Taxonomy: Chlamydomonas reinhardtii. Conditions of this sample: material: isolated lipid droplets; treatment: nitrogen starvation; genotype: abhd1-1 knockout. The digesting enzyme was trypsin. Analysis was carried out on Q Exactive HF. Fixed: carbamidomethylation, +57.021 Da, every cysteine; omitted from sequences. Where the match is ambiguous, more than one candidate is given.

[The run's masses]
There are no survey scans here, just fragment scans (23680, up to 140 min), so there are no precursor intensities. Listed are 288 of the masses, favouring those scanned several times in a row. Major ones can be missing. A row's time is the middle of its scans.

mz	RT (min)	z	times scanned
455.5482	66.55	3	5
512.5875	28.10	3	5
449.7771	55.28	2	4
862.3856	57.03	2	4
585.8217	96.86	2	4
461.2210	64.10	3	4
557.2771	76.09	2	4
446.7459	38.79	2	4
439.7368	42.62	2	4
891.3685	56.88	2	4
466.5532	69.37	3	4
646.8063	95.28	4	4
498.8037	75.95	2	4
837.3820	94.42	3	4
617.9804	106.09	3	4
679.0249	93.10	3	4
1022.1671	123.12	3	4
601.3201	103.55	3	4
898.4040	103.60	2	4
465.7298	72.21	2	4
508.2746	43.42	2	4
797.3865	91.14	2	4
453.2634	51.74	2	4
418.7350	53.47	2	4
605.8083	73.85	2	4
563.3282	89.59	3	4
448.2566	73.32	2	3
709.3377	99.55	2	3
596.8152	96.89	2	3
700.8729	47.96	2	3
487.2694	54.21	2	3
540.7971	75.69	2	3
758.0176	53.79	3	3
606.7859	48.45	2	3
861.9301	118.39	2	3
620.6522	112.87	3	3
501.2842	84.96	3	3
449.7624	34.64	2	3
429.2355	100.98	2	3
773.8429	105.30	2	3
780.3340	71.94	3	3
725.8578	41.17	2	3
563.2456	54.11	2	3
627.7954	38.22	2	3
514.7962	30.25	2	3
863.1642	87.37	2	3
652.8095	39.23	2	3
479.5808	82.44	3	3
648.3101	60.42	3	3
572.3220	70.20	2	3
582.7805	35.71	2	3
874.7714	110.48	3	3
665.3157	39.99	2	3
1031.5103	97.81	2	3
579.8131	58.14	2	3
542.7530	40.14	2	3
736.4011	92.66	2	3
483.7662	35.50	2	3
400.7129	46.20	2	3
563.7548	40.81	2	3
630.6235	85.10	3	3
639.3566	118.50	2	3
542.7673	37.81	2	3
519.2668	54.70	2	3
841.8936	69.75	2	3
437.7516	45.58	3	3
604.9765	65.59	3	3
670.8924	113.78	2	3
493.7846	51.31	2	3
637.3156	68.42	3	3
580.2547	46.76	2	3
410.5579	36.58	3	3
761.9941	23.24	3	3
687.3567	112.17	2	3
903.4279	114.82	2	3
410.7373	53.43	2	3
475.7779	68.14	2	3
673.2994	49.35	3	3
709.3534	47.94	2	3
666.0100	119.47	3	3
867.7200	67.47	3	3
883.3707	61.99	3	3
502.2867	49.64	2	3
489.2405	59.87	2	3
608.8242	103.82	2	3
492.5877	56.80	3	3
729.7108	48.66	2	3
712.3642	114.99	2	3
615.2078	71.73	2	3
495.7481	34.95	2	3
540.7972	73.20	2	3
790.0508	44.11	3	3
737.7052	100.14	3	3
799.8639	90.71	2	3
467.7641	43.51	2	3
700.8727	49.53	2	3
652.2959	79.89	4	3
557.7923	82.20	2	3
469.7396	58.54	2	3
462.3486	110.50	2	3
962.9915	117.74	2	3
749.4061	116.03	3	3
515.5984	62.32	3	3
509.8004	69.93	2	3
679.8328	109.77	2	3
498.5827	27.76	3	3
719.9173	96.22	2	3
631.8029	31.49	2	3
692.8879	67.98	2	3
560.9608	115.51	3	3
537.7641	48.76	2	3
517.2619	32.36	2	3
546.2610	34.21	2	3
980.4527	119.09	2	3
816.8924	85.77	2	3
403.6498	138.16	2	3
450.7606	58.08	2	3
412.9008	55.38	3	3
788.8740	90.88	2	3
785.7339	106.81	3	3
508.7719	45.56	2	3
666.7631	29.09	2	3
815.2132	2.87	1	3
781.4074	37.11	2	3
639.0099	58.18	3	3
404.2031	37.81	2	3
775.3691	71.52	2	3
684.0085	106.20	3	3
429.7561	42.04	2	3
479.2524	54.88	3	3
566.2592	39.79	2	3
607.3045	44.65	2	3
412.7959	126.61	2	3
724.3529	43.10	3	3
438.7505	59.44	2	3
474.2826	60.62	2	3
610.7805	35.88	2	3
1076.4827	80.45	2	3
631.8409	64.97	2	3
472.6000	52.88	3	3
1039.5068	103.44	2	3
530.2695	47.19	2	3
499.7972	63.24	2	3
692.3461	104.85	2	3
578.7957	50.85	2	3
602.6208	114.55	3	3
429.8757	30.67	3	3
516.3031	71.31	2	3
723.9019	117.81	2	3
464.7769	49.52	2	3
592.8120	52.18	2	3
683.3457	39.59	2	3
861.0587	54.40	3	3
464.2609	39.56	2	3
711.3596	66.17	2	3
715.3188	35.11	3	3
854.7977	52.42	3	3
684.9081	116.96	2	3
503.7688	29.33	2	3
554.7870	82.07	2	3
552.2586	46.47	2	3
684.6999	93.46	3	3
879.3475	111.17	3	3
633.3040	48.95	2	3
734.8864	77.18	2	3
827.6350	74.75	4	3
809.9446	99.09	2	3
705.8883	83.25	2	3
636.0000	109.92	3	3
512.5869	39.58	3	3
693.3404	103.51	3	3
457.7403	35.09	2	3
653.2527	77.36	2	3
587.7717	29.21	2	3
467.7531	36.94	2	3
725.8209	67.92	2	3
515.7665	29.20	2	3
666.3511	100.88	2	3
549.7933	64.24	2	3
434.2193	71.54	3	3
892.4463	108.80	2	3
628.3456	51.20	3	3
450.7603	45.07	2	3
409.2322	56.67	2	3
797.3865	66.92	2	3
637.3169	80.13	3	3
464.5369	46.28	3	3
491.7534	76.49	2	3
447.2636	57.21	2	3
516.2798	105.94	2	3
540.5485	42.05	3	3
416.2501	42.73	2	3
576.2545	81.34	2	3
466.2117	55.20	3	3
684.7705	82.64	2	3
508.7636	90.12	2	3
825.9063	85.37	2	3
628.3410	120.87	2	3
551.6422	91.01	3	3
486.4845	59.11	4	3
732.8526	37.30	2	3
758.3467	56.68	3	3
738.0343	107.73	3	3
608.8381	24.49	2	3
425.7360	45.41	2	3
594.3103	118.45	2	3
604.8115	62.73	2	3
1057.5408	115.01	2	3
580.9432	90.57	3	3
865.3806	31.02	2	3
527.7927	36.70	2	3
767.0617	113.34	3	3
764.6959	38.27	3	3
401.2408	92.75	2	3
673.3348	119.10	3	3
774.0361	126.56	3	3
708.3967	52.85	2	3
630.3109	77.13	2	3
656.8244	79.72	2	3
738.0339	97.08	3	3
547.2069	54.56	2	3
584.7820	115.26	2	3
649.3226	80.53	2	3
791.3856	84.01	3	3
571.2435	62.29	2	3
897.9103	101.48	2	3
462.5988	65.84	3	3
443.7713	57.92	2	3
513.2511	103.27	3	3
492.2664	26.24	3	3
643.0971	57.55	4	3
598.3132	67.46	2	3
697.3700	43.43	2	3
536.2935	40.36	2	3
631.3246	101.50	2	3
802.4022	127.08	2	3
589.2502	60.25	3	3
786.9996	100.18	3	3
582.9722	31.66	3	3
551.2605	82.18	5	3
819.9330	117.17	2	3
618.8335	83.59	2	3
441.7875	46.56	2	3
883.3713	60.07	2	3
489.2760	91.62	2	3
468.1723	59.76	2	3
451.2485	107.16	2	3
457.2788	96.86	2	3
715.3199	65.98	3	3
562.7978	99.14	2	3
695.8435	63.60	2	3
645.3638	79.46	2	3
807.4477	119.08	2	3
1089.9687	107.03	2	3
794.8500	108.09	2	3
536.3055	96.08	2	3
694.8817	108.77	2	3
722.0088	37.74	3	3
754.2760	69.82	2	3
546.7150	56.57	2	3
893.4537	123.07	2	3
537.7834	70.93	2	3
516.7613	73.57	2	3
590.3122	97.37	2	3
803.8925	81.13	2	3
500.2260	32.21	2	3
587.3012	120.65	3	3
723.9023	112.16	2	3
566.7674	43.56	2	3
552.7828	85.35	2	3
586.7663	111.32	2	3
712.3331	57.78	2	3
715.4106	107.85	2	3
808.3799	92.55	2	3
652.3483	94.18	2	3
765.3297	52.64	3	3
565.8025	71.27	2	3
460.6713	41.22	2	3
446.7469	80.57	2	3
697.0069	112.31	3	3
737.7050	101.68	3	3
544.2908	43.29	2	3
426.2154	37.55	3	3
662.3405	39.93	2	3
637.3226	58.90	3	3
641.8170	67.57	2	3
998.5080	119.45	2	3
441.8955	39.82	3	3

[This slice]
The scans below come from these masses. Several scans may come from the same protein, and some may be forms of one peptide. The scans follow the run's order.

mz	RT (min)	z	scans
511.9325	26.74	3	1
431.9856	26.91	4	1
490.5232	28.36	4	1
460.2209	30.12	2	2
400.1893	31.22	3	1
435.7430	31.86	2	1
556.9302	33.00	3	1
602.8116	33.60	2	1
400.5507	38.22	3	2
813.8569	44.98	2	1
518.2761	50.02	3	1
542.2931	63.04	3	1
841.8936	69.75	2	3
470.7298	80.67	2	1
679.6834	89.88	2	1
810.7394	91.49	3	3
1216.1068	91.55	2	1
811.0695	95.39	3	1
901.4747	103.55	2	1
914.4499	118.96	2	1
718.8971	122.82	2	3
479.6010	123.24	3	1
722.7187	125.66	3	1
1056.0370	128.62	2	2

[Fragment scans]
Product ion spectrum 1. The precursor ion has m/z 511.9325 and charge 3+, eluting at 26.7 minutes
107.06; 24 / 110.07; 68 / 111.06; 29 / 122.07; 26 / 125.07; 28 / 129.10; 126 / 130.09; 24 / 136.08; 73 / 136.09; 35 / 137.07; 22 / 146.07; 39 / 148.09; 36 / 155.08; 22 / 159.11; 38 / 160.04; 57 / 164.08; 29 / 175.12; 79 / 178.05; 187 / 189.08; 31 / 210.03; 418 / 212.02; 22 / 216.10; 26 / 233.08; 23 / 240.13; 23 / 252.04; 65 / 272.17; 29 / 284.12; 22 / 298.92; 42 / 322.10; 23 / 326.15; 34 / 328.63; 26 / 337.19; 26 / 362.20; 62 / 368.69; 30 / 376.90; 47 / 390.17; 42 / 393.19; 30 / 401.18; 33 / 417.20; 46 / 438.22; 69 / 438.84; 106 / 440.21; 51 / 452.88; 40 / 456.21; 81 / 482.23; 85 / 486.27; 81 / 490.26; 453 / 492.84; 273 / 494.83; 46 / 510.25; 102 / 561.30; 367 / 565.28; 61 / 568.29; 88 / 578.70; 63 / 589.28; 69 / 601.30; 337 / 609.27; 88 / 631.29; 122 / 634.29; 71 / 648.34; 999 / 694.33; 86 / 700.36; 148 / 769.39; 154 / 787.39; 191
Peaks accounted for: 362.20 is y4, 490.26 is y6, 561.30 is y7, 648.34 is y8, 486.27 is b6, 601.30 is b7, 700.36 is b8, 787.39 is b9, 694.33 is b17++, 129.10 is y1-H2O, 130.09 is y1-NH3, 769.39 is b9-H2O, 216.10 is int SAG
Best hit: GSGKGVDVSVSAGAGSAK, 99%
Protein: Mitochondrial NADH:ubiquinone oxidoreductase 19 kDa subunit (CHLRE_09g416150v5, Q6QAY3)

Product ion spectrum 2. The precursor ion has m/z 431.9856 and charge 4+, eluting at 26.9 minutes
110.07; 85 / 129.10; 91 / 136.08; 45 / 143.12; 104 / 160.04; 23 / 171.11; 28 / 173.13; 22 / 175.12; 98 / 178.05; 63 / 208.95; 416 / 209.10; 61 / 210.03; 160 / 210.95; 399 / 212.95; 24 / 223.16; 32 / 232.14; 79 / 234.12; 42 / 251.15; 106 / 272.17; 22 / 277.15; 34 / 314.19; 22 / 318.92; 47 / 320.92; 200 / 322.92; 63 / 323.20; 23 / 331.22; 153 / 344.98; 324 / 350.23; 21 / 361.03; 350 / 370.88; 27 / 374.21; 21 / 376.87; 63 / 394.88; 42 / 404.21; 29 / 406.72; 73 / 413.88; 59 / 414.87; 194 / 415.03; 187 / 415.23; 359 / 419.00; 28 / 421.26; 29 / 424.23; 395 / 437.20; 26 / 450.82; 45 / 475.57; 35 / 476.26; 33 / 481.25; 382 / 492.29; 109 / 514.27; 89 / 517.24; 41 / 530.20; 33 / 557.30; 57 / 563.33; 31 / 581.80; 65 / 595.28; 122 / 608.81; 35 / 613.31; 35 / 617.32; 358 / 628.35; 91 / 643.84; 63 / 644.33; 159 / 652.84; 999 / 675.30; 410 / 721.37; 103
Peaks accounted for: 175.12 is y1, 331.22 is y2, 323.20 is y5++, 424.23 is y6++, 581.80 is y9++, 617.32 is y10++, 652.84 is y11++, 721.37 is y12++, 481.25 is y12+++, 171.11 is b2, 421.26 is b4, 492.29 is b5, 563.33 is b6, 314.19 is y2-NH3, 628.35 is y5-NH3, 415.23 is y6-H2O++, 608.81 is y10-NH3++, 643.84 is y11-H2O++, 644.33 is y11-NH3++, 143.12 is a2, 209.10 is int HA, 223.16 is int IH-CO, 251.15 is int IH, 517.24 is int DW[Oxidation]AK, 110.07 is Imm-H
Best hit: AVIHAATVDW[Oxidation]AKDRR, 90%
Protein: Uncharacterized protein (CHLRE_16g685400v5, A8ISA5)

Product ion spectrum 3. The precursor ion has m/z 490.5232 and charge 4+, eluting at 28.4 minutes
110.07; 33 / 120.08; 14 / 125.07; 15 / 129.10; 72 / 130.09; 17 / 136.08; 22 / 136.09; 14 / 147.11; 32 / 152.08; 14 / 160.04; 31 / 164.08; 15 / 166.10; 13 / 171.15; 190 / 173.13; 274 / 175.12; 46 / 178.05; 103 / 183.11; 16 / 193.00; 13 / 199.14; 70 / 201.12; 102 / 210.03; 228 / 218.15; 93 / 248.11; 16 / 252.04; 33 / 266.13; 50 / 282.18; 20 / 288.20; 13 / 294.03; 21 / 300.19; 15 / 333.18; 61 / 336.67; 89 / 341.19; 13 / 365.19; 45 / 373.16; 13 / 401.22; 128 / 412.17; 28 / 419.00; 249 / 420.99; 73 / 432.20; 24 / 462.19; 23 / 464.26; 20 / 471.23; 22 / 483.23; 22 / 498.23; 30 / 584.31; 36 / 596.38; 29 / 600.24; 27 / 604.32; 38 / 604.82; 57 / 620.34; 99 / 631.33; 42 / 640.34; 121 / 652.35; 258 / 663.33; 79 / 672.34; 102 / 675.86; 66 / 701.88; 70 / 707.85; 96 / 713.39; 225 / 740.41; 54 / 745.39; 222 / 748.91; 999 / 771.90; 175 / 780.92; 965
Peaks accounted for: 147.11 is y1, 218.15 is y2, 333.18 is y3, 652.35 is y11++, 701.88 is y12++, 745.39 is y13++, 780.92 is y14++, 199.14 is b2, 300.19 is b3, 129.10 is y1-H2O, 130.09 is y1-NH3, 201.12 is y2-NH3, 620.34 is y11-CH4SO++, 713.39 is y13-CH4SO++, 748.91 is y14-CH4SO++, 771.90 is y14-H2O++, 282.18 is b3-H2O, 171.15 is a2, 110.07 is Imm-H
Best hit: VVTVASVTHRTTVM[Oxidation]KDAK, 99%
Protein: Uncharacterized protein (CHLRE_16g685400v5, A8ISA5)

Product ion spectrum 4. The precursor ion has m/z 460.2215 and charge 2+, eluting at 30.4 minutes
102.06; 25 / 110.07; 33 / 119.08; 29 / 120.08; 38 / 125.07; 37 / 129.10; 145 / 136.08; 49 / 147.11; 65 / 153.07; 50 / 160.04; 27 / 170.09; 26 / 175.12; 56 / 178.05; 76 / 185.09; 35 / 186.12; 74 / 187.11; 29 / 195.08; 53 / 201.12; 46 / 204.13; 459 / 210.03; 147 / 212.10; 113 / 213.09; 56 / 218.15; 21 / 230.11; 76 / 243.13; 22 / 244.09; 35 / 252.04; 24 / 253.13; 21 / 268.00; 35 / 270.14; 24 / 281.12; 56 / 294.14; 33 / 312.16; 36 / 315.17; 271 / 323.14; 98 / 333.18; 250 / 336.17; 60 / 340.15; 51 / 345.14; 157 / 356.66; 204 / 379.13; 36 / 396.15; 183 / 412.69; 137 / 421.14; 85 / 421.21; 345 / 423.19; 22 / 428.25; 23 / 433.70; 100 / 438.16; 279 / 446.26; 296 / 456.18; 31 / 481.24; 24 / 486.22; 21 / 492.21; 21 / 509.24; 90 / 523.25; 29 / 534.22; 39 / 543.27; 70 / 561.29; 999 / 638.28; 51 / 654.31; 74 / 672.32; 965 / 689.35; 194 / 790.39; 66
Peaks accounted for: 147.11 is y1, 204.13 is y2, 333.18 is y3, 446.26 is y4, 561.29 is y5, 689.35 is y6, 790.39 is y7, 129.10 is y1-H2O, 186.12 is y2-H2O, 187.11 is y2-NH3, 315.17 is y3-H2O, 428.25 is y4-H2O, 672.32 is y6-NH3, 336.17 is y6-H2O++, 213.09 is b2-H2O, 456.18 is b4-H2O, 102.06 is a1, 212.10 is int TQ-H2O, 230.11 is int TQ, 243.13 is int LE, 244.09 is int QD, 345.14 is int TQD, 486.22 is int QDLE
Best hit: [Acetyl]-STQDLEGK, 99%
Protein: Uncharacterized protein (CHLRE_16g685400v5, A8ISA5)

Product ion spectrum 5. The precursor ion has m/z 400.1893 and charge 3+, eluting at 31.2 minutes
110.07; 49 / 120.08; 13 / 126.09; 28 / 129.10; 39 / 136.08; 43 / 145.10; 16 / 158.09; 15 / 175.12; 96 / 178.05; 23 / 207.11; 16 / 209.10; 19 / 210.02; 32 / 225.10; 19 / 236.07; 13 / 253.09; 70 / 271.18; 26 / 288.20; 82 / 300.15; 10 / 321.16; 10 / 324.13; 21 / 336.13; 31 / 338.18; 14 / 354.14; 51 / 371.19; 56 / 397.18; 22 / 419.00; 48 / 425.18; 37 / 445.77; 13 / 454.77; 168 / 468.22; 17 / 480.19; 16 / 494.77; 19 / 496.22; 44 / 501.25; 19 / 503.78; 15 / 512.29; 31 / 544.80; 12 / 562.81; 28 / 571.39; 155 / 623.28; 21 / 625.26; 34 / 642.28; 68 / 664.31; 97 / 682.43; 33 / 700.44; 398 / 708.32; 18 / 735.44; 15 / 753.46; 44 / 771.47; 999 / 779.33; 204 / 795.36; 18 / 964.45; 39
Peaks accounted for: 175.12 is y1, 338.18 is y2, 501.25 is y3, 664.31 is y4, 779.33 is y5, 964.45 is y7, 158.09 is y1-NH3, 321.16 is y2-NH3, 207.11 is a2, 136.08 is Imm-Y
Best hit: AYGKDYYYR, 99%
Protein: Mitochondrial NADH:ubiquinone oxidoreductase 19 kDa subunit (CHLRE_09g416150v5, Q6QAY3)

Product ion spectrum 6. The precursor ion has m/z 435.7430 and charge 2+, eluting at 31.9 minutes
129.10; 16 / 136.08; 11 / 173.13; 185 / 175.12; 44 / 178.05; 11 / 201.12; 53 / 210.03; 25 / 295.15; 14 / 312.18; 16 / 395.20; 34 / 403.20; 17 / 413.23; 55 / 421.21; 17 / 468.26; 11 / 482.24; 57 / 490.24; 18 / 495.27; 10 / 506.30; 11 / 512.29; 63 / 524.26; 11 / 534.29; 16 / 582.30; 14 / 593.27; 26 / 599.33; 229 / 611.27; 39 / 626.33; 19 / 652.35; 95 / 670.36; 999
Peaks accounted for: 175.12 is y1, 312.18 is y2, 413.23 is y3, 512.29 is y4, 599.33 is y5, 670.36 is y6, 201.12 is b2, 295.15 is y2-NH3, 495.27 is y4-NH3, 582.30 is y5-NH3, 652.35 is y6-H2O, 173.13 is a2
Best hit: TVASVTHR, 99%
Protein: Uncharacterized protein (CHLRE_16g685400v5, A8ISA5)

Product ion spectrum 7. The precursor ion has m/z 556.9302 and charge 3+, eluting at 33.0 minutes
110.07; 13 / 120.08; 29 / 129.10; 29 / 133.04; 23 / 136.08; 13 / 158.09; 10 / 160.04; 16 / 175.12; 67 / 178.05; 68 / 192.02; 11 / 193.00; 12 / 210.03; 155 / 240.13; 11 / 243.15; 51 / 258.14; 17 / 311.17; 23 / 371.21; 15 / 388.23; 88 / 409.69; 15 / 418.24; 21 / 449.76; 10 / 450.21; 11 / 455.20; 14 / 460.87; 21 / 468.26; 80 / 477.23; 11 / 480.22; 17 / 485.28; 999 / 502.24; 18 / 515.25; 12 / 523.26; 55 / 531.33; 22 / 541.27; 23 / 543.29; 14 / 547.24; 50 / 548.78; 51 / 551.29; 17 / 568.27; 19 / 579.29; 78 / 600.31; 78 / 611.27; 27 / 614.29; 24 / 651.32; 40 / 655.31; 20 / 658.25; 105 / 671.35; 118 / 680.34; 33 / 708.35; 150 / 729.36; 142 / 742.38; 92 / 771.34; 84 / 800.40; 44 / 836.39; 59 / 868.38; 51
Peaks accounted for: 175.12 is y1, 388.23 is y4, 485.28 is y5, 243.15 is y5++, 600.31 is y6, 671.35 is y7, 742.38 is y8, 480.22 is b5, 579.29 is b6, 680.34 is b7, 158.09 is y1-NH3, 371.21 is y4-NH3, 468.26 is y5-NH3, 455.20 is b9-H2O++, 258.14 is a3, 551.29 is a6, 311.17 is int PGGV, 110.07 is Imm-H, 133.04 is Imm-C(cam)
Best hit: LGN[Deamidated]HGVTSCAADPGGVR, 90%
Protein: Uncharacterized protein (CHLRE_16g685400v5, A8ISA5)

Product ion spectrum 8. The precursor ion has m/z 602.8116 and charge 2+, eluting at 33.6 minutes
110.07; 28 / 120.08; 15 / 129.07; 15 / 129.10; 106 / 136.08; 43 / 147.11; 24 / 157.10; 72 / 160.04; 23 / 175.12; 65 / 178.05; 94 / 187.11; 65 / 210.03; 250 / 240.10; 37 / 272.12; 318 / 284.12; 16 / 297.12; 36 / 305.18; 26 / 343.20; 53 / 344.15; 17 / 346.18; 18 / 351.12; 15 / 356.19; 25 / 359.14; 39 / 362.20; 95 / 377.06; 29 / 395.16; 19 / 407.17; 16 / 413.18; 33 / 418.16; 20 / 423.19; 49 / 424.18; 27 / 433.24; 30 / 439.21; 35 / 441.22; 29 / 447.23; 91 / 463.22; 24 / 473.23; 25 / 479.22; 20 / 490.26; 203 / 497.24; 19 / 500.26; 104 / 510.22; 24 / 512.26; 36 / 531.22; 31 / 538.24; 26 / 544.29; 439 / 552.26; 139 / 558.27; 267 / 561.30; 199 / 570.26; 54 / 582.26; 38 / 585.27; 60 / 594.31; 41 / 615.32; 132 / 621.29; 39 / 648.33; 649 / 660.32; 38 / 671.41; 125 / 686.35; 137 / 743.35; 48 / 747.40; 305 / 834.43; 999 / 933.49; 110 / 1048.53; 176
Against scan 1, the neutral mass is about 329.17 Da lighter. Recurring here: scan 1's y4, y6, y7 and y8. Shifted by that mass: scan 1's b6 to 157.10 (b2 here), b7 to 272.12 (b3 here).
Peaks accounted for: 147.11 is y1, 305.18 is y3, 362.20 is y4, 433.24 is y5, 490.26 is y6, 561.30 is y7, 648.33 is y8, 747.40 is y9, 834.43 is y10, 933.49 is y11, 1048.53 is y12, 157.10 is b2, 272.12 is b3, 473.23 is y6-NH3, 129.10 is a2, 129.07 is int AG, 187.11 is int VS
Best hit: GVDVSVSAGAGSAK, 99%
Protein: Mitochondrial NADH:ubiquinone oxidoreductase 19 kDa subunit (CHLRE_09g416150v5, Q6QAY3)

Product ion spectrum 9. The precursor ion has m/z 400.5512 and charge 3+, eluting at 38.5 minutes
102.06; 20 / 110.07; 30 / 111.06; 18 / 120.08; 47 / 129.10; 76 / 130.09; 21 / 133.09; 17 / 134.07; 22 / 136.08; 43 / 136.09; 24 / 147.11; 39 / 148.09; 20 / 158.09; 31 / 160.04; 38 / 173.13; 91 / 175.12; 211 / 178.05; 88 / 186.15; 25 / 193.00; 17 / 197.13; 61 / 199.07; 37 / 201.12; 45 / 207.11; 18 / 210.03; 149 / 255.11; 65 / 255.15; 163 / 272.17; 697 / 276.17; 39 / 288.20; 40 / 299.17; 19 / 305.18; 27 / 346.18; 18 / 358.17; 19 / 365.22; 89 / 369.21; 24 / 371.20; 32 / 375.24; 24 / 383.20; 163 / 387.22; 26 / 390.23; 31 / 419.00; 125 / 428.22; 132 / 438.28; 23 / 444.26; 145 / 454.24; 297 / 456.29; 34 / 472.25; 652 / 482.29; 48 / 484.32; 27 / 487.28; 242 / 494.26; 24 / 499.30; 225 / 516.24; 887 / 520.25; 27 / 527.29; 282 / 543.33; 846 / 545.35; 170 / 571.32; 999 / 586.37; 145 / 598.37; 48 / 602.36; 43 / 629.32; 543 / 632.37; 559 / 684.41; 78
Peaks accounted for: 175.12 is y1, 272.17 is y2, 516.24 is y4, 629.32 is y5, 371.20 is b3, 472.25 is b4, 571.32 is b5, 684.41 is b6, 158.09 is y1-NH3, 255.15 is y2-NH3, 383.20 is y3-H2O, 255.11 is b2-NH3, 454.24 is b4-H2O, 444.26 is a4, 543.33 is a5, 173.13 is int VT-CO, 201.12 is int VT, 456.29 is int RVTV, 102.06 is Imm-E
Best hit: DRVTVLDEPR, 99%
Protein: N-acetylglucosaminylphosphatidylinositol deacetylase (CHLRE_06g300100v5, A0A2K3DQW6)

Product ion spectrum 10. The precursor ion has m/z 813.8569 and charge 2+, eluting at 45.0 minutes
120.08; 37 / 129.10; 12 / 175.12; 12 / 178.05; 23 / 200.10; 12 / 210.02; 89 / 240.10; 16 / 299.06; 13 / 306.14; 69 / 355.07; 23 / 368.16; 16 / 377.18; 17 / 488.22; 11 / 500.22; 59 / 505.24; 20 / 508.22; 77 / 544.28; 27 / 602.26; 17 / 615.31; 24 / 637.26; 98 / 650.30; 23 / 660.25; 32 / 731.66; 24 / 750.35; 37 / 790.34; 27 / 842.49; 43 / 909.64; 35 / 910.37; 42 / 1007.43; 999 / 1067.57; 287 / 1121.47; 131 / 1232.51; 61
Peaks accounted for: 508.22 is y4, 637.26 is y5, 750.35 is y6, 910.37 is y7, 1007.43 is y8, 1121.47 is y9, 306.14 is b3, 377.18 is b4, 505.24 is b5, 129.10 is y1-H2O, 1232.51 is y10-NH3, 602.26 is b6-NH3, 200.10 is int AQ, 500.22 is int PCLE, 660.25 is int PCLEC, 120.08 is Imm-F
Best hit: TGFAQNPCLECSNK via the M+1 peak, 99%
Protein: Peptidase C14 caspase domain-containing protein (CHLRE_03g184700v5, A8IRH4)

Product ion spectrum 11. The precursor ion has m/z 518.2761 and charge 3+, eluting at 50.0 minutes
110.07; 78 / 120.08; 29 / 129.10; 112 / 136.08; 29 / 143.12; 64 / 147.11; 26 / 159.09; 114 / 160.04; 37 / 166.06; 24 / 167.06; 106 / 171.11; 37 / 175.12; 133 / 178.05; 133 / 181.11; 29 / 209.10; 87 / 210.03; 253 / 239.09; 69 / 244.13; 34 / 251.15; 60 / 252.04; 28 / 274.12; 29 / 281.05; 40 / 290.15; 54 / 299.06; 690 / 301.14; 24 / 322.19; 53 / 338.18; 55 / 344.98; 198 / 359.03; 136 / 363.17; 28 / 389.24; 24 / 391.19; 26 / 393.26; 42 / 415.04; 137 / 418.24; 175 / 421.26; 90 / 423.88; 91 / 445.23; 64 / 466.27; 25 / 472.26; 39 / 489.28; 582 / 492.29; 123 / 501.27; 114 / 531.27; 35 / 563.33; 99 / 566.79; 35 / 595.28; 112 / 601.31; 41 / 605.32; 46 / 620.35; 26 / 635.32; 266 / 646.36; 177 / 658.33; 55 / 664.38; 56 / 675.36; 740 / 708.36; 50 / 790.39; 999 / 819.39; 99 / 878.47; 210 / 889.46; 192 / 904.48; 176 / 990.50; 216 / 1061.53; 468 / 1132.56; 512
Against scan 2, the neutral mass is about 172.11 Da lighter. Recurring here: scan 2's b2, b4, b5, b6 and y1. Moved by the same mass, divided by the ion's charge: scan 2's y6++ to 338.18 (y5++ here), y10++ to 531.27 (y9++ here), y11++ to 566.79 (y10++ here), y12++ to 635.32 (y11++ here), y12+++ to 423.88 (y11+++ here).
Peaks accounted for: 175.12 is y1, 290.15 is y2, 418.24 is y3, 489.28 is y4, 675.36 is y5, 338.18 is y5++, 790.39 is y6, 889.46 is y7, 445.23 is y7++, 990.50 is y8, 1061.53 is y9, 531.27 is y9++, 1132.56 is y10, 566.79 is y10++, 635.32 is y11++, 423.88 is y11+++, 171.11 is b2, 421.26 is b4, 492.29 is b5, 563.33 is b6, 664.38 is b7, 878.47 is b9, 472.26 is y4-NH3, 658.33 is y5-NH3, 646.36 is b7-H2O, 143.12 is a2, 393.26 is a4, 181.11 is int HA-CO, 209.10 is int HA, 244.13 is int KD, 251.15 is int IH, 322.19 is int IHA, 110.07 is Imm-H, 159.09 is Imm-W
Best hit: AVIHAATVDWAKDR, 90%
Protein: Uncharacterized protein (CHLRE_16g685400v5, A8ISA5)

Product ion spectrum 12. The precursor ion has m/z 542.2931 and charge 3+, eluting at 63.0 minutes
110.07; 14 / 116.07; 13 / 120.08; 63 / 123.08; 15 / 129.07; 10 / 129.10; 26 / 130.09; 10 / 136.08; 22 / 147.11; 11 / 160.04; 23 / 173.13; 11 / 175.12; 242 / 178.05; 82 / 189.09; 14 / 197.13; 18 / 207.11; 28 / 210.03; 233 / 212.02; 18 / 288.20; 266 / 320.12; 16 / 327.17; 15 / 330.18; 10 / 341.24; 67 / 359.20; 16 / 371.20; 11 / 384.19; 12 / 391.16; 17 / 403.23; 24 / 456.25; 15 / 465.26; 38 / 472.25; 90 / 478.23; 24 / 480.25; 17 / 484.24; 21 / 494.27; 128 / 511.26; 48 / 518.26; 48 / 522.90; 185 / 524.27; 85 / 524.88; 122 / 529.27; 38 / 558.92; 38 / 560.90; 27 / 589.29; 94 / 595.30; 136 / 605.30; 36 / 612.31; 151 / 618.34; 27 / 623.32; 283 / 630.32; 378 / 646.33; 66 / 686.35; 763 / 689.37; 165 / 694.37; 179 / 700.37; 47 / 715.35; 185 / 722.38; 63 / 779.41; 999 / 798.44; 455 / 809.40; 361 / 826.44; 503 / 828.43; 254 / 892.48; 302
Peaks accounted for: 175.12 is y1, 288.20 is y2, 403.23 is y3, 518.26 is y4, 589.29 is y5, 686.35 is y6, 472.25 is b4, 529.27 is b5, 630.32 is b6, 826.44 is b8, 511.26 is b5-H2O, 612.31 is b6-H2O, 798.44 is a8
Best hit: RTVN[Deamidated]GTPVLPADDLR, 95%
Protein: Uncharacterized protein (CHLRE_16g685400v5, A8ISA5)

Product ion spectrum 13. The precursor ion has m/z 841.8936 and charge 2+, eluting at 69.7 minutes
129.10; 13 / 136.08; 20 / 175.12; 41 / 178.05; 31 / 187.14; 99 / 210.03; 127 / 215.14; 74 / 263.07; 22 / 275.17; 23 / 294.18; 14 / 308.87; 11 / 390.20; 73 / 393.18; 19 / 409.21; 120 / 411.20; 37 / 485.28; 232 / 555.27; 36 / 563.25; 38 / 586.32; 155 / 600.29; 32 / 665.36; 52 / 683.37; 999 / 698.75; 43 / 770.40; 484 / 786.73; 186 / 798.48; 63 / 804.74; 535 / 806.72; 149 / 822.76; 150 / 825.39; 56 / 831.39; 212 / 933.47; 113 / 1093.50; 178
Peaks accounted for: 275.17 is y3, 390.20 is y4, 586.32 is y6, 683.37 is y7, 770.40 is y8, 933.47 is y9, 1093.50 is y10, 215.14 is b2, 129.10 is y1-H2O, 665.36 is y7-H2O, 187.14 is a2, 263.07 is int DM[Oxidation], 294.18 is int PPV, 409.21 is int PPVD, 136.08 is Imm-Y
Best hit: TIIDM[Oxidation]CYSPPVDGAK, 99%
Protein: Uncharacterized protein (CHLRE_16g685400v5, A8ISA5)

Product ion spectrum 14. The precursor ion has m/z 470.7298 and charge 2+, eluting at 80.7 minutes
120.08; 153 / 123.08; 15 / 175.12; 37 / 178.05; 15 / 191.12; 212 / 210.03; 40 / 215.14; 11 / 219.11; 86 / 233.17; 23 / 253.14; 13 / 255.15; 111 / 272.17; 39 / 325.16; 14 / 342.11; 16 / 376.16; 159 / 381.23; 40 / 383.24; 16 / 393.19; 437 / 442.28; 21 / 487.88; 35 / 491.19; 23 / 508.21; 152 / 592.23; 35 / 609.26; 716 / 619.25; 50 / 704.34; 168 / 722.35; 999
Peaks accounted for: 175.12 is y1, 393.19 is y2, 508.21 is y3, 609.26 is y4, 722.35 is y5, 219.11 is b2, 376.16 is y2-NH3, 491.19 is y3-NH3, 592.23 is y4-NH3, 704.34 is y5-H2O, 191.12 is a2, 215.14 is int LT, 120.08 is Imm-F
Best hit: AFLTDW[Dioxidation]R, 90%
Protein: Uncharacterized protein (CHLRE_16g685400v5, A8ISA5)

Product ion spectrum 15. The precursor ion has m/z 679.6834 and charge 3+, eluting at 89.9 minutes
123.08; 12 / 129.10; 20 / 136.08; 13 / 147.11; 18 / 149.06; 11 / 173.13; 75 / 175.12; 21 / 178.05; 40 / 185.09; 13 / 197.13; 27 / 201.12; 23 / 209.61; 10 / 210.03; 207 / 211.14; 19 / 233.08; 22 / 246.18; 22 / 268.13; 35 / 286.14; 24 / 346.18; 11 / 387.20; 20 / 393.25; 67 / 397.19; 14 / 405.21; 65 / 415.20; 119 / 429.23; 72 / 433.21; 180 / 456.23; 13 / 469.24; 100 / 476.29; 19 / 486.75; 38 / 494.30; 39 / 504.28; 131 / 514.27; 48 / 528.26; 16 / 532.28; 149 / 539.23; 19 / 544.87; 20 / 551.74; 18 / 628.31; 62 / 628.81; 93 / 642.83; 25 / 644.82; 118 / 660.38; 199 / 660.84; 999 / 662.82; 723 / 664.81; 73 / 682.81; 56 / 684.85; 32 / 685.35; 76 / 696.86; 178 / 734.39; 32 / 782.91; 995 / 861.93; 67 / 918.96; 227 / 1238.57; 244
Peaks accounted for: 175.12 is y1, 429.23 is y6++, 486.75 is y7++, 628.31 is y10++, 684.85 is y11++, 734.39 is y12++, 782.91 is y13++, 918.96 is y16++, 201.12 is b2, 1238.57 is y10-NH3, 173.13 is a2, 136.08 is Imm-Y, 628.81 is y10++ iso1
Best hit: TVNGTPVLPADDLRYYSR, 99%
Protein: Uncharacterized protein (CHLRE_16g685400v5, A8ISA5)

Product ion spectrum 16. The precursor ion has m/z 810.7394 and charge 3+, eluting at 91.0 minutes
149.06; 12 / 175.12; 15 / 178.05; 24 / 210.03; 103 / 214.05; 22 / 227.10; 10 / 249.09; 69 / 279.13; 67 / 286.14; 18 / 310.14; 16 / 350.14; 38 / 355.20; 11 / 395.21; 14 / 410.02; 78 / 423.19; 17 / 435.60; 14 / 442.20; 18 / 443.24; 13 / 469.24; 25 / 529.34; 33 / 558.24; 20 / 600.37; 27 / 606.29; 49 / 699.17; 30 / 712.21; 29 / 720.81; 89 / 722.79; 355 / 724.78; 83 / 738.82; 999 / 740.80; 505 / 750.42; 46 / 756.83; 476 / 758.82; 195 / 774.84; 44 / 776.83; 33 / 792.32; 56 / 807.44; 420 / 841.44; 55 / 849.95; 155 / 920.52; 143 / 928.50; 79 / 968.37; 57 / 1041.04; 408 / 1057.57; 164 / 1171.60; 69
Peaks accounted for: 175.12 is y1, 750.42 is y6, 807.44 is y7, 920.52 is y8, 1057.57 is y9, 1171.60 is y10, 849.95 is y16++, 1041.04 is y20++, 249.09 is b2, 350.14 is b3, 841.44 is y16-NH3++, 286.14 is b3-CH4SO
Best hit: TM[Oxidation]TPEGVGGIAQTNHLGPYTLTR, 90%
Protein: Uncharacterized protein (CHLRE_16g685400v5, A8ISA5)

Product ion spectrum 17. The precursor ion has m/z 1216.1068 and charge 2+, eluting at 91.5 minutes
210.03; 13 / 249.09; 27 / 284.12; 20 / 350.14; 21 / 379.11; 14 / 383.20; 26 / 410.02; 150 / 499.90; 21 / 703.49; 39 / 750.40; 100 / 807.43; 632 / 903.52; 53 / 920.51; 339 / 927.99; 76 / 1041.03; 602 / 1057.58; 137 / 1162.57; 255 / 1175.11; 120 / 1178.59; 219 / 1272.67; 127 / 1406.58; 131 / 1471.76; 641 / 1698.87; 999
Peaks accounted for: 750.40 is y6, 807.43 is y7, 920.51 is y8, 1057.58 is y9, 1272.67 is y11, 1471.76 is y13, 1698.87 is y16, 927.99 is y18++, 1041.03 is y20++, 249.09 is b2, 350.14 is b3, 284.12 is int PEG
Best hit: TM[Oxidation]TPEGVGGIAQTNHLGPYTLTR via the M+1 peak, 90%
Protein: Uncharacterized protein (CHLRE_16g685400v5, A8ISA5)

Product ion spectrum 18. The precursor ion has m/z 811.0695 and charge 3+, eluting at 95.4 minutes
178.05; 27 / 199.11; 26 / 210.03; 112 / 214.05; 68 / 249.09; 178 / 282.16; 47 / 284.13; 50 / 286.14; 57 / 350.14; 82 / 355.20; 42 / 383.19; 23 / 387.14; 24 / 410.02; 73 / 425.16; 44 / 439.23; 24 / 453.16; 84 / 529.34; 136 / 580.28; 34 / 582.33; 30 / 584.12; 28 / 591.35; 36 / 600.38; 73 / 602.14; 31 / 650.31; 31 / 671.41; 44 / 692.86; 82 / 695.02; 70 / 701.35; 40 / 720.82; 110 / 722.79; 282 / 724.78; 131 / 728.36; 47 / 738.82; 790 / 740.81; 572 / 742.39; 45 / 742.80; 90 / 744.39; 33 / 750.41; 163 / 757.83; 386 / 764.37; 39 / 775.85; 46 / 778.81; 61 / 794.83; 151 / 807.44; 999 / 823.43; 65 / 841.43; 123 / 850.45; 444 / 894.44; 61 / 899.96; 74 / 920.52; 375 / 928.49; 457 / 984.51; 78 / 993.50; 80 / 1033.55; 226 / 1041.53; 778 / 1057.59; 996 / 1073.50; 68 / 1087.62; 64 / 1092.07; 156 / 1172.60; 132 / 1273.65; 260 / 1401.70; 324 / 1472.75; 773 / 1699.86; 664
Relative to scan 16, this peptide measures about 0.99 Da heavier. Shared peaks include that scan's b2, b3, y6, y7, y8 and y9. Moved by the same mass, divided by the ion's charge: scan 16's y10 to 1172.60, y16++ to 850.45, y20++ to 1041.53.
Peaks accounted for: 750.41 is y6, 807.44 is y7, 920.52 is y8, 1057.59 is y9, 1172.60 is y10, 1273.65 is y11, 1401.70 is y12, 701.35 is y12++, 1472.75 is y13, 1699.86 is y16, 850.45 is y16++, 899.96 is y17++, 928.49 is y18++, 1041.53 is y20++, 1092.07 is y21++, 249.09 is b2, 350.14 is b3, 692.86 is y12-NH3++, 728.36 is y13-NH3++, 841.43 is y16-H2O++, 984.51 is y19-NH3++, 286.14 is b3-CH4SO, 383.19 is b4-CH4SO, 199.11 is int TP, 284.13 is int PEG
Best hit: TM[Oxidation]TPEGVGGIAQTN[Deamidated]HLGPYTLTR, 99%
Protein: Uncharacterized protein (CHLRE_16g685400v5, A8ISA5)

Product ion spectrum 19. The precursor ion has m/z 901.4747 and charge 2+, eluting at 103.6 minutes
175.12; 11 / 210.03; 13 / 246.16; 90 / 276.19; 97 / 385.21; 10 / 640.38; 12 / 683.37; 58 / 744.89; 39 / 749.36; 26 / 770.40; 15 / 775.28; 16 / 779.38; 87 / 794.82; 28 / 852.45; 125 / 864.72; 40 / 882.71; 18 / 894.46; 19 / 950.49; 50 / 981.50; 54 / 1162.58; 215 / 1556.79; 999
Peaks accounted for: 175.12 is y1, 246.16 is y2, 950.49 is y8, 1162.58 is y10, 744.89 is y13++, 385.21 is b4, 640.38 is b6, 852.45 is b8, 981.50 is b9, 1556.79 is b14, 770.40 is b14-NH3++
Best hit: ALEAVRPDELVTFDAR, 90%
Protein: N-acetylglucosaminylphosphatidylinositol deacetylase (CHLRE_06g300100v5, A0A2K3DQW6)

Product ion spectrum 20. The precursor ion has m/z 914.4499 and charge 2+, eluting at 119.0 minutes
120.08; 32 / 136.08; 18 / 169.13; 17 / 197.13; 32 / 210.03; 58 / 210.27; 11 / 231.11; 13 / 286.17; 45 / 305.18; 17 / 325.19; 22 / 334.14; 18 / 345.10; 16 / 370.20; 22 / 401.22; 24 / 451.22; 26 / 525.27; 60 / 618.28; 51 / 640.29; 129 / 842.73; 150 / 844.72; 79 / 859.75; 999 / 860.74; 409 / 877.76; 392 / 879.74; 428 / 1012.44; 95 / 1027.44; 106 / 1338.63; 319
Peaks accounted for: 305.18 is y3, 525.27 is y5, 640.29 is y6, 1338.63 is y12, 451.22 is y4-NH3, 401.22 is b4-H2O, 120.08 is Imm-F, 136.08 is Imm-Y
Best hit: GLFTAPTLCNLDGYTGK, 90%
Protein: Uncharacterized protein (CHLRE_16g685400v5, A8ISA5)

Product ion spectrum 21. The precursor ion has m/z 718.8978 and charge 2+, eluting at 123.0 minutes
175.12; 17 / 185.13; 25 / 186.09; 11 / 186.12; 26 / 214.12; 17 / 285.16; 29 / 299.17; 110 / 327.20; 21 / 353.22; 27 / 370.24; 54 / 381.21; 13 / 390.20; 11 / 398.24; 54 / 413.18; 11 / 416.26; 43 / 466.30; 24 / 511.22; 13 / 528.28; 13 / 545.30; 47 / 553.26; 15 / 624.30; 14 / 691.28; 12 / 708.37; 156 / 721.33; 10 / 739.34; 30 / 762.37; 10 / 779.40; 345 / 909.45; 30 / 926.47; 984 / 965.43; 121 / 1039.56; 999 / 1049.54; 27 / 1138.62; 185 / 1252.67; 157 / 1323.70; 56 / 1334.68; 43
Peaks accounted for: 175.12 is y1, 416.26 is y3, 545.30 is y4, 708.37 is y5, 779.40 is y6, 926.47 is y7, 1039.56 is y8, 1138.62 is y9, 1252.67 is y10, 1323.70 is y11, 185.13 is b2, 299.17 is b3, 398.24 is b4, 528.28 is y4-NH3, 762.37 is y6-NH3, 909.45 is y7-NH3, 381.21 is b4-NH3, 370.24 is a4, 186.09 is int AN, 186.12 is int NV-CO, 214.12 is int NV, 285.16 is int ANV, 327.20 is int NVL, 511.22 is int FAYE
Best hit: LANVLFAYELQR, 99%
Protein: Uncharacterized protein (CHLRE_16g685400v5, A8ISA5)

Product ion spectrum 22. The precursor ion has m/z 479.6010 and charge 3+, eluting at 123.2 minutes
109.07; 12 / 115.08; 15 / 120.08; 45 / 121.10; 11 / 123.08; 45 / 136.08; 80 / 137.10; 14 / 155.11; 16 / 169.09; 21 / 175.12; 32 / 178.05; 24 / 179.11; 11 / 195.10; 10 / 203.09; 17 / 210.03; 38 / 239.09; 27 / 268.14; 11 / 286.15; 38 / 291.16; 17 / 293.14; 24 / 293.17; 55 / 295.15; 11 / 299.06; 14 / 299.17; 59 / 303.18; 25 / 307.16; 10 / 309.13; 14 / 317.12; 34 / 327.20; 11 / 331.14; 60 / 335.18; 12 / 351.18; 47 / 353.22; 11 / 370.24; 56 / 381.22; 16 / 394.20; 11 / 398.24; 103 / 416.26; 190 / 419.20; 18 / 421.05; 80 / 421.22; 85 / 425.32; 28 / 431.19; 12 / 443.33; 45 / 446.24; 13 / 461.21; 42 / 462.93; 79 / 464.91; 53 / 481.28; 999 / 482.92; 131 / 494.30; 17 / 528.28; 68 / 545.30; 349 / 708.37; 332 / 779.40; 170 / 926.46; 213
The same neutral mass as scan 21, in a different charge state and at about the same time. Recurring here: scan 21's b3, b4, y1, y3, y4, y5, y6 and y7.
Peaks accounted for: 175.12 is y1, 303.18 is y2, 416.26 is y3, 545.30 is y4, 708.37 is y5, 779.40 is y6, 926.46 is y7, 299.17 is b3, 398.24 is b4, 286.15 is y2-NH3, 494.30 is b5-NH3, 370.24 is a4, 327.20 is int NVL, 120.08 is Imm-F, 136.08 is Imm-Y
Best hit: LANVLFAYELQR, 99%
Protein: Uncharacterized protein (CHLRE_16g685400v5, A8ISA5)

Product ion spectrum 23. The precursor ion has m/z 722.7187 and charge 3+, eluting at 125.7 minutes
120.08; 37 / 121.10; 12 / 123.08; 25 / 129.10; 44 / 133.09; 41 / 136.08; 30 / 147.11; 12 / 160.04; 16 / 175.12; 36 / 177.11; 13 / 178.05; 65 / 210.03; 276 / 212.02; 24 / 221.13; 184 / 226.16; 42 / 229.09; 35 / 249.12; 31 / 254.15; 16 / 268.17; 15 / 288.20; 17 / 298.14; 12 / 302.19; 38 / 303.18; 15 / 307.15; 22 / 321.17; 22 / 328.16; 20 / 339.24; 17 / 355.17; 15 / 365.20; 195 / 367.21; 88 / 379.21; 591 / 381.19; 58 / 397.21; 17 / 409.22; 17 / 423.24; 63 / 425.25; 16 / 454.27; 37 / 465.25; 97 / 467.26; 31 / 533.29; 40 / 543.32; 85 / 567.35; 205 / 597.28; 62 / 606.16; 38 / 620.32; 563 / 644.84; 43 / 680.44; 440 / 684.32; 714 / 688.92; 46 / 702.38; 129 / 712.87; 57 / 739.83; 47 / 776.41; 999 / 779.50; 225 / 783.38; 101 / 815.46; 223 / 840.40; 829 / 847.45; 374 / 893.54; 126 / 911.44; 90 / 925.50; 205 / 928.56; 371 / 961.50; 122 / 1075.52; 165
Peaks accounted for: 175.12 is y1, 303.18 is y2, 597.28 is y4, 684.32 is y5, 783.38 is y6, 840.40 is y7, 911.44 is y8, 249.12 is b2, 702.38 is b6, 815.46 is b7, 928.56 is b8, 533.29 is y4-CH4SO, 620.32 is y5-CH4SO, 776.41 is y7-CH4SO, 847.45 is y8-CH4SO, 328.16 is b3-H2O, 221.13 is a2, 339.24 is int PKL, 567.35 is int PKLDI, 680.44 is int PKLDIL, 120.08 is Imm-F
Best hit: TFPKLDILVNNAGVSFM[Oxidation]QR, 99%
Protein: Uncharacterized protein (CHLRE_16g685400v5, A8ISA5)

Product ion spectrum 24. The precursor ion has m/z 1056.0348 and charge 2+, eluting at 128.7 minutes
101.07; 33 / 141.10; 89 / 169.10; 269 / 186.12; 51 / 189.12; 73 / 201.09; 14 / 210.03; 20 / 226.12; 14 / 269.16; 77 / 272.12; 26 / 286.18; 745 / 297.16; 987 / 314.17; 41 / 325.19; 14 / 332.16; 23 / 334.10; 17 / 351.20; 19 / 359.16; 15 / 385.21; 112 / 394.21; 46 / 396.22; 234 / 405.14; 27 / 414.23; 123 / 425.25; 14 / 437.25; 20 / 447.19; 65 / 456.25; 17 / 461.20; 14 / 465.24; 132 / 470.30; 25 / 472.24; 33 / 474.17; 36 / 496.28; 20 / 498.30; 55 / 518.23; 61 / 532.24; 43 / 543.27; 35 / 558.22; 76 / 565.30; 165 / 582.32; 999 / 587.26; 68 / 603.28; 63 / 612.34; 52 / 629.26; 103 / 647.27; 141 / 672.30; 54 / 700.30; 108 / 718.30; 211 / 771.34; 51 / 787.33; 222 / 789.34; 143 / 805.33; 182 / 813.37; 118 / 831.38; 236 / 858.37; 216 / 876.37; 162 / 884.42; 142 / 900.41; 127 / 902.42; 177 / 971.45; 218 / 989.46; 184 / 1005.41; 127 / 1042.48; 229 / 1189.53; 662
Peaks accounted for: 189.12 is y2, 286.18 is y3, 414.23 is y4, 582.32 is y6, 385.21 is b4, 498.30 is b5, 831.38 is b7, 902.42 is b8, 989.46 is b9, 1189.53 is b11, 396.22 is y4-H2O, 565.30 is y6-NH3, 813.37 is b7-H2O, 884.42 is b8-H2O, 971.45 is b9-H2O, 1042.48 is b10-H2O, 470.30 is a5, 141.10 is int PA-CO, 169.10 is int PA, 201.09 is int AE, 226.12 is int QP, 272.12 is int AAE, 297.16 is int PAQ, 314.17 is int AEL, 325.19 is int AGVP, 332.16 is int LW[Dioxidation], 334.10 is int W[Dioxidation]D, 359.16 is int ASAE, 394.21 is int PAQP, 405.14 is int W[Dioxidation]DA, 447.19 is int LW[Dioxidation]D, 461.20 is int ELW[Dioxidation], 465.24 is int PAQPA, 518.23 is int LW[Dioxidation]DA, 532.24 is int AELW[Dioxidation], 101.07 is Imm-Q
Best hit: LAAELW[Dioxidation]DASAEIAGVPAQPAV, 85%
Protein: Uncharacterized protein (CHLRE_16g685400v5, A8ISA5)

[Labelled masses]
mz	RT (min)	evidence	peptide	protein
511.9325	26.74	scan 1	GSGKGVDVSVSAGAGSAK	Mitochondrial NADH:ubiquinone oxidoreductase 19 kDa subunit (Q6QAY3)
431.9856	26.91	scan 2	AVIHAATVDW[Oxidation]AKDRR	Uncharacterized protein (A8ISA5)
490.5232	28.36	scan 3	VVTVASVTHRTTVM[Oxidation]KDAK	Uncharacterized protein (A8ISA5)
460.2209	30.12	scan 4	[Acetyl]-STQDLEGK	Uncharacterized protein (A8ISA5)
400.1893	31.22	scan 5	AYGKDYYYR	Mitochondrial NADH:ubiquinone oxidoreductase 19 kDa subunit (Q6QAY3)
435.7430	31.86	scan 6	TVASVTHR	Uncharacterized protein (A8ISA5)
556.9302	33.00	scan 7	LGN[Deamidated]HGVTSCAADPGGVR	Uncharacterized protein (A8ISA5)
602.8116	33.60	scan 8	GVDVSVSAGAGSAK	Mitochondrial NADH:ubiquinone oxidoreductase 19 kDa subunit (Q6QAY3)
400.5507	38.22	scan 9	DRVTVLDEPR	N-acetylglucosaminylphosphatidylinositol deacetylase (A0A2K3DQW6)
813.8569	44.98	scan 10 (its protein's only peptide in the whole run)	TGFAQNPCLECSNK via the M+1 peak	Peptidase C14 caspase domain-containing protein (A8IRH4) (rests on one peptide)
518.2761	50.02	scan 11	AVIHAATVDWAKDR	Uncharacterized protein (A8ISA5)
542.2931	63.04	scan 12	RTVN[Deamidated]GTPVLPADDLR	Uncharacterized protein (A8ISA5)
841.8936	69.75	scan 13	TIIDM[Oxidation]CYSPPVDGAK	Uncharacterized protein (A8ISA5)
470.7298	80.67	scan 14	AFLTDW[Dioxidation]R	Uncharacterized protein (A8ISA5)
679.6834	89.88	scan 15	TVNGTPVLPADDLRYYSR	Uncharacterized protein (A8ISA5)
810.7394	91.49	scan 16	TM[Oxidation]TPEGVGGIAQTNHLGPYTLTR	Uncharacterized protein (A8ISA5)
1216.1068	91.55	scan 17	TM[Oxidation]TPEGVGGIAQTNHLGPYTLTR via the M+1 peak	Uncharacterized protein (A8ISA5)
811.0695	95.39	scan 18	TM[Oxidation]TPEGVGGIAQTN[Deamidated]HLGPYTLTR	Uncharacterized protein (A8ISA5)
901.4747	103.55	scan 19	ALEAVRPDELVTFDAR	N-acetylglucosaminylphosphatidylinositol deacetylase (A0A2K3DQW6)
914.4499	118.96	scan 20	GLFTAPTLCNLDGYTGK	Uncharacterized protein (A8ISA5)
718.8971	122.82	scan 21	LANVLFAYELQR	Uncharacterized protein (A8ISA5)
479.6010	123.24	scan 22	LANVLFAYELQR	Uncharacterized protein (A8ISA5)
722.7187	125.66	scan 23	TFPKLDILVNNAGVSFM[Oxidation]QR	Uncharacterized protein (A8ISA5)
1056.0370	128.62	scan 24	LAAELW[Dioxidation]DASAEIAGVPAQPAV	Uncharacterized protein (A8ISA5)

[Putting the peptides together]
- Scans 1, 5 and 8: 3 peptides of Mitochondrial NADH:ubiquinone oxidoreductase 19 kDa subunit (CHLRE_09g416150v5, Q6QAY3). These scans cover residues 57-74 and 129-137 of its 207 residues.
- Scans 2, 3, 4, 6, 7, 11, 12, 13, 14, 15, 16, 17, 18, 20, 21, 22, 23 and 24: 15 peptides of Uncharacterized protein (CHLRE_16g685400v5, A8ISA5). These scans cover residues 2-9, 85-126, 139-163, 172-183, 185-201, 218-282 and 335-355 of its 355 residues.
- Scans 9 and 19: 2 peptides of N-acetylglucosaminylphosphatidylinositol deacetylase (CHLRE_06g300100v5, A0A2K3DQW6). These scans cover residues 97-106 and 126-141 of its 299 residues.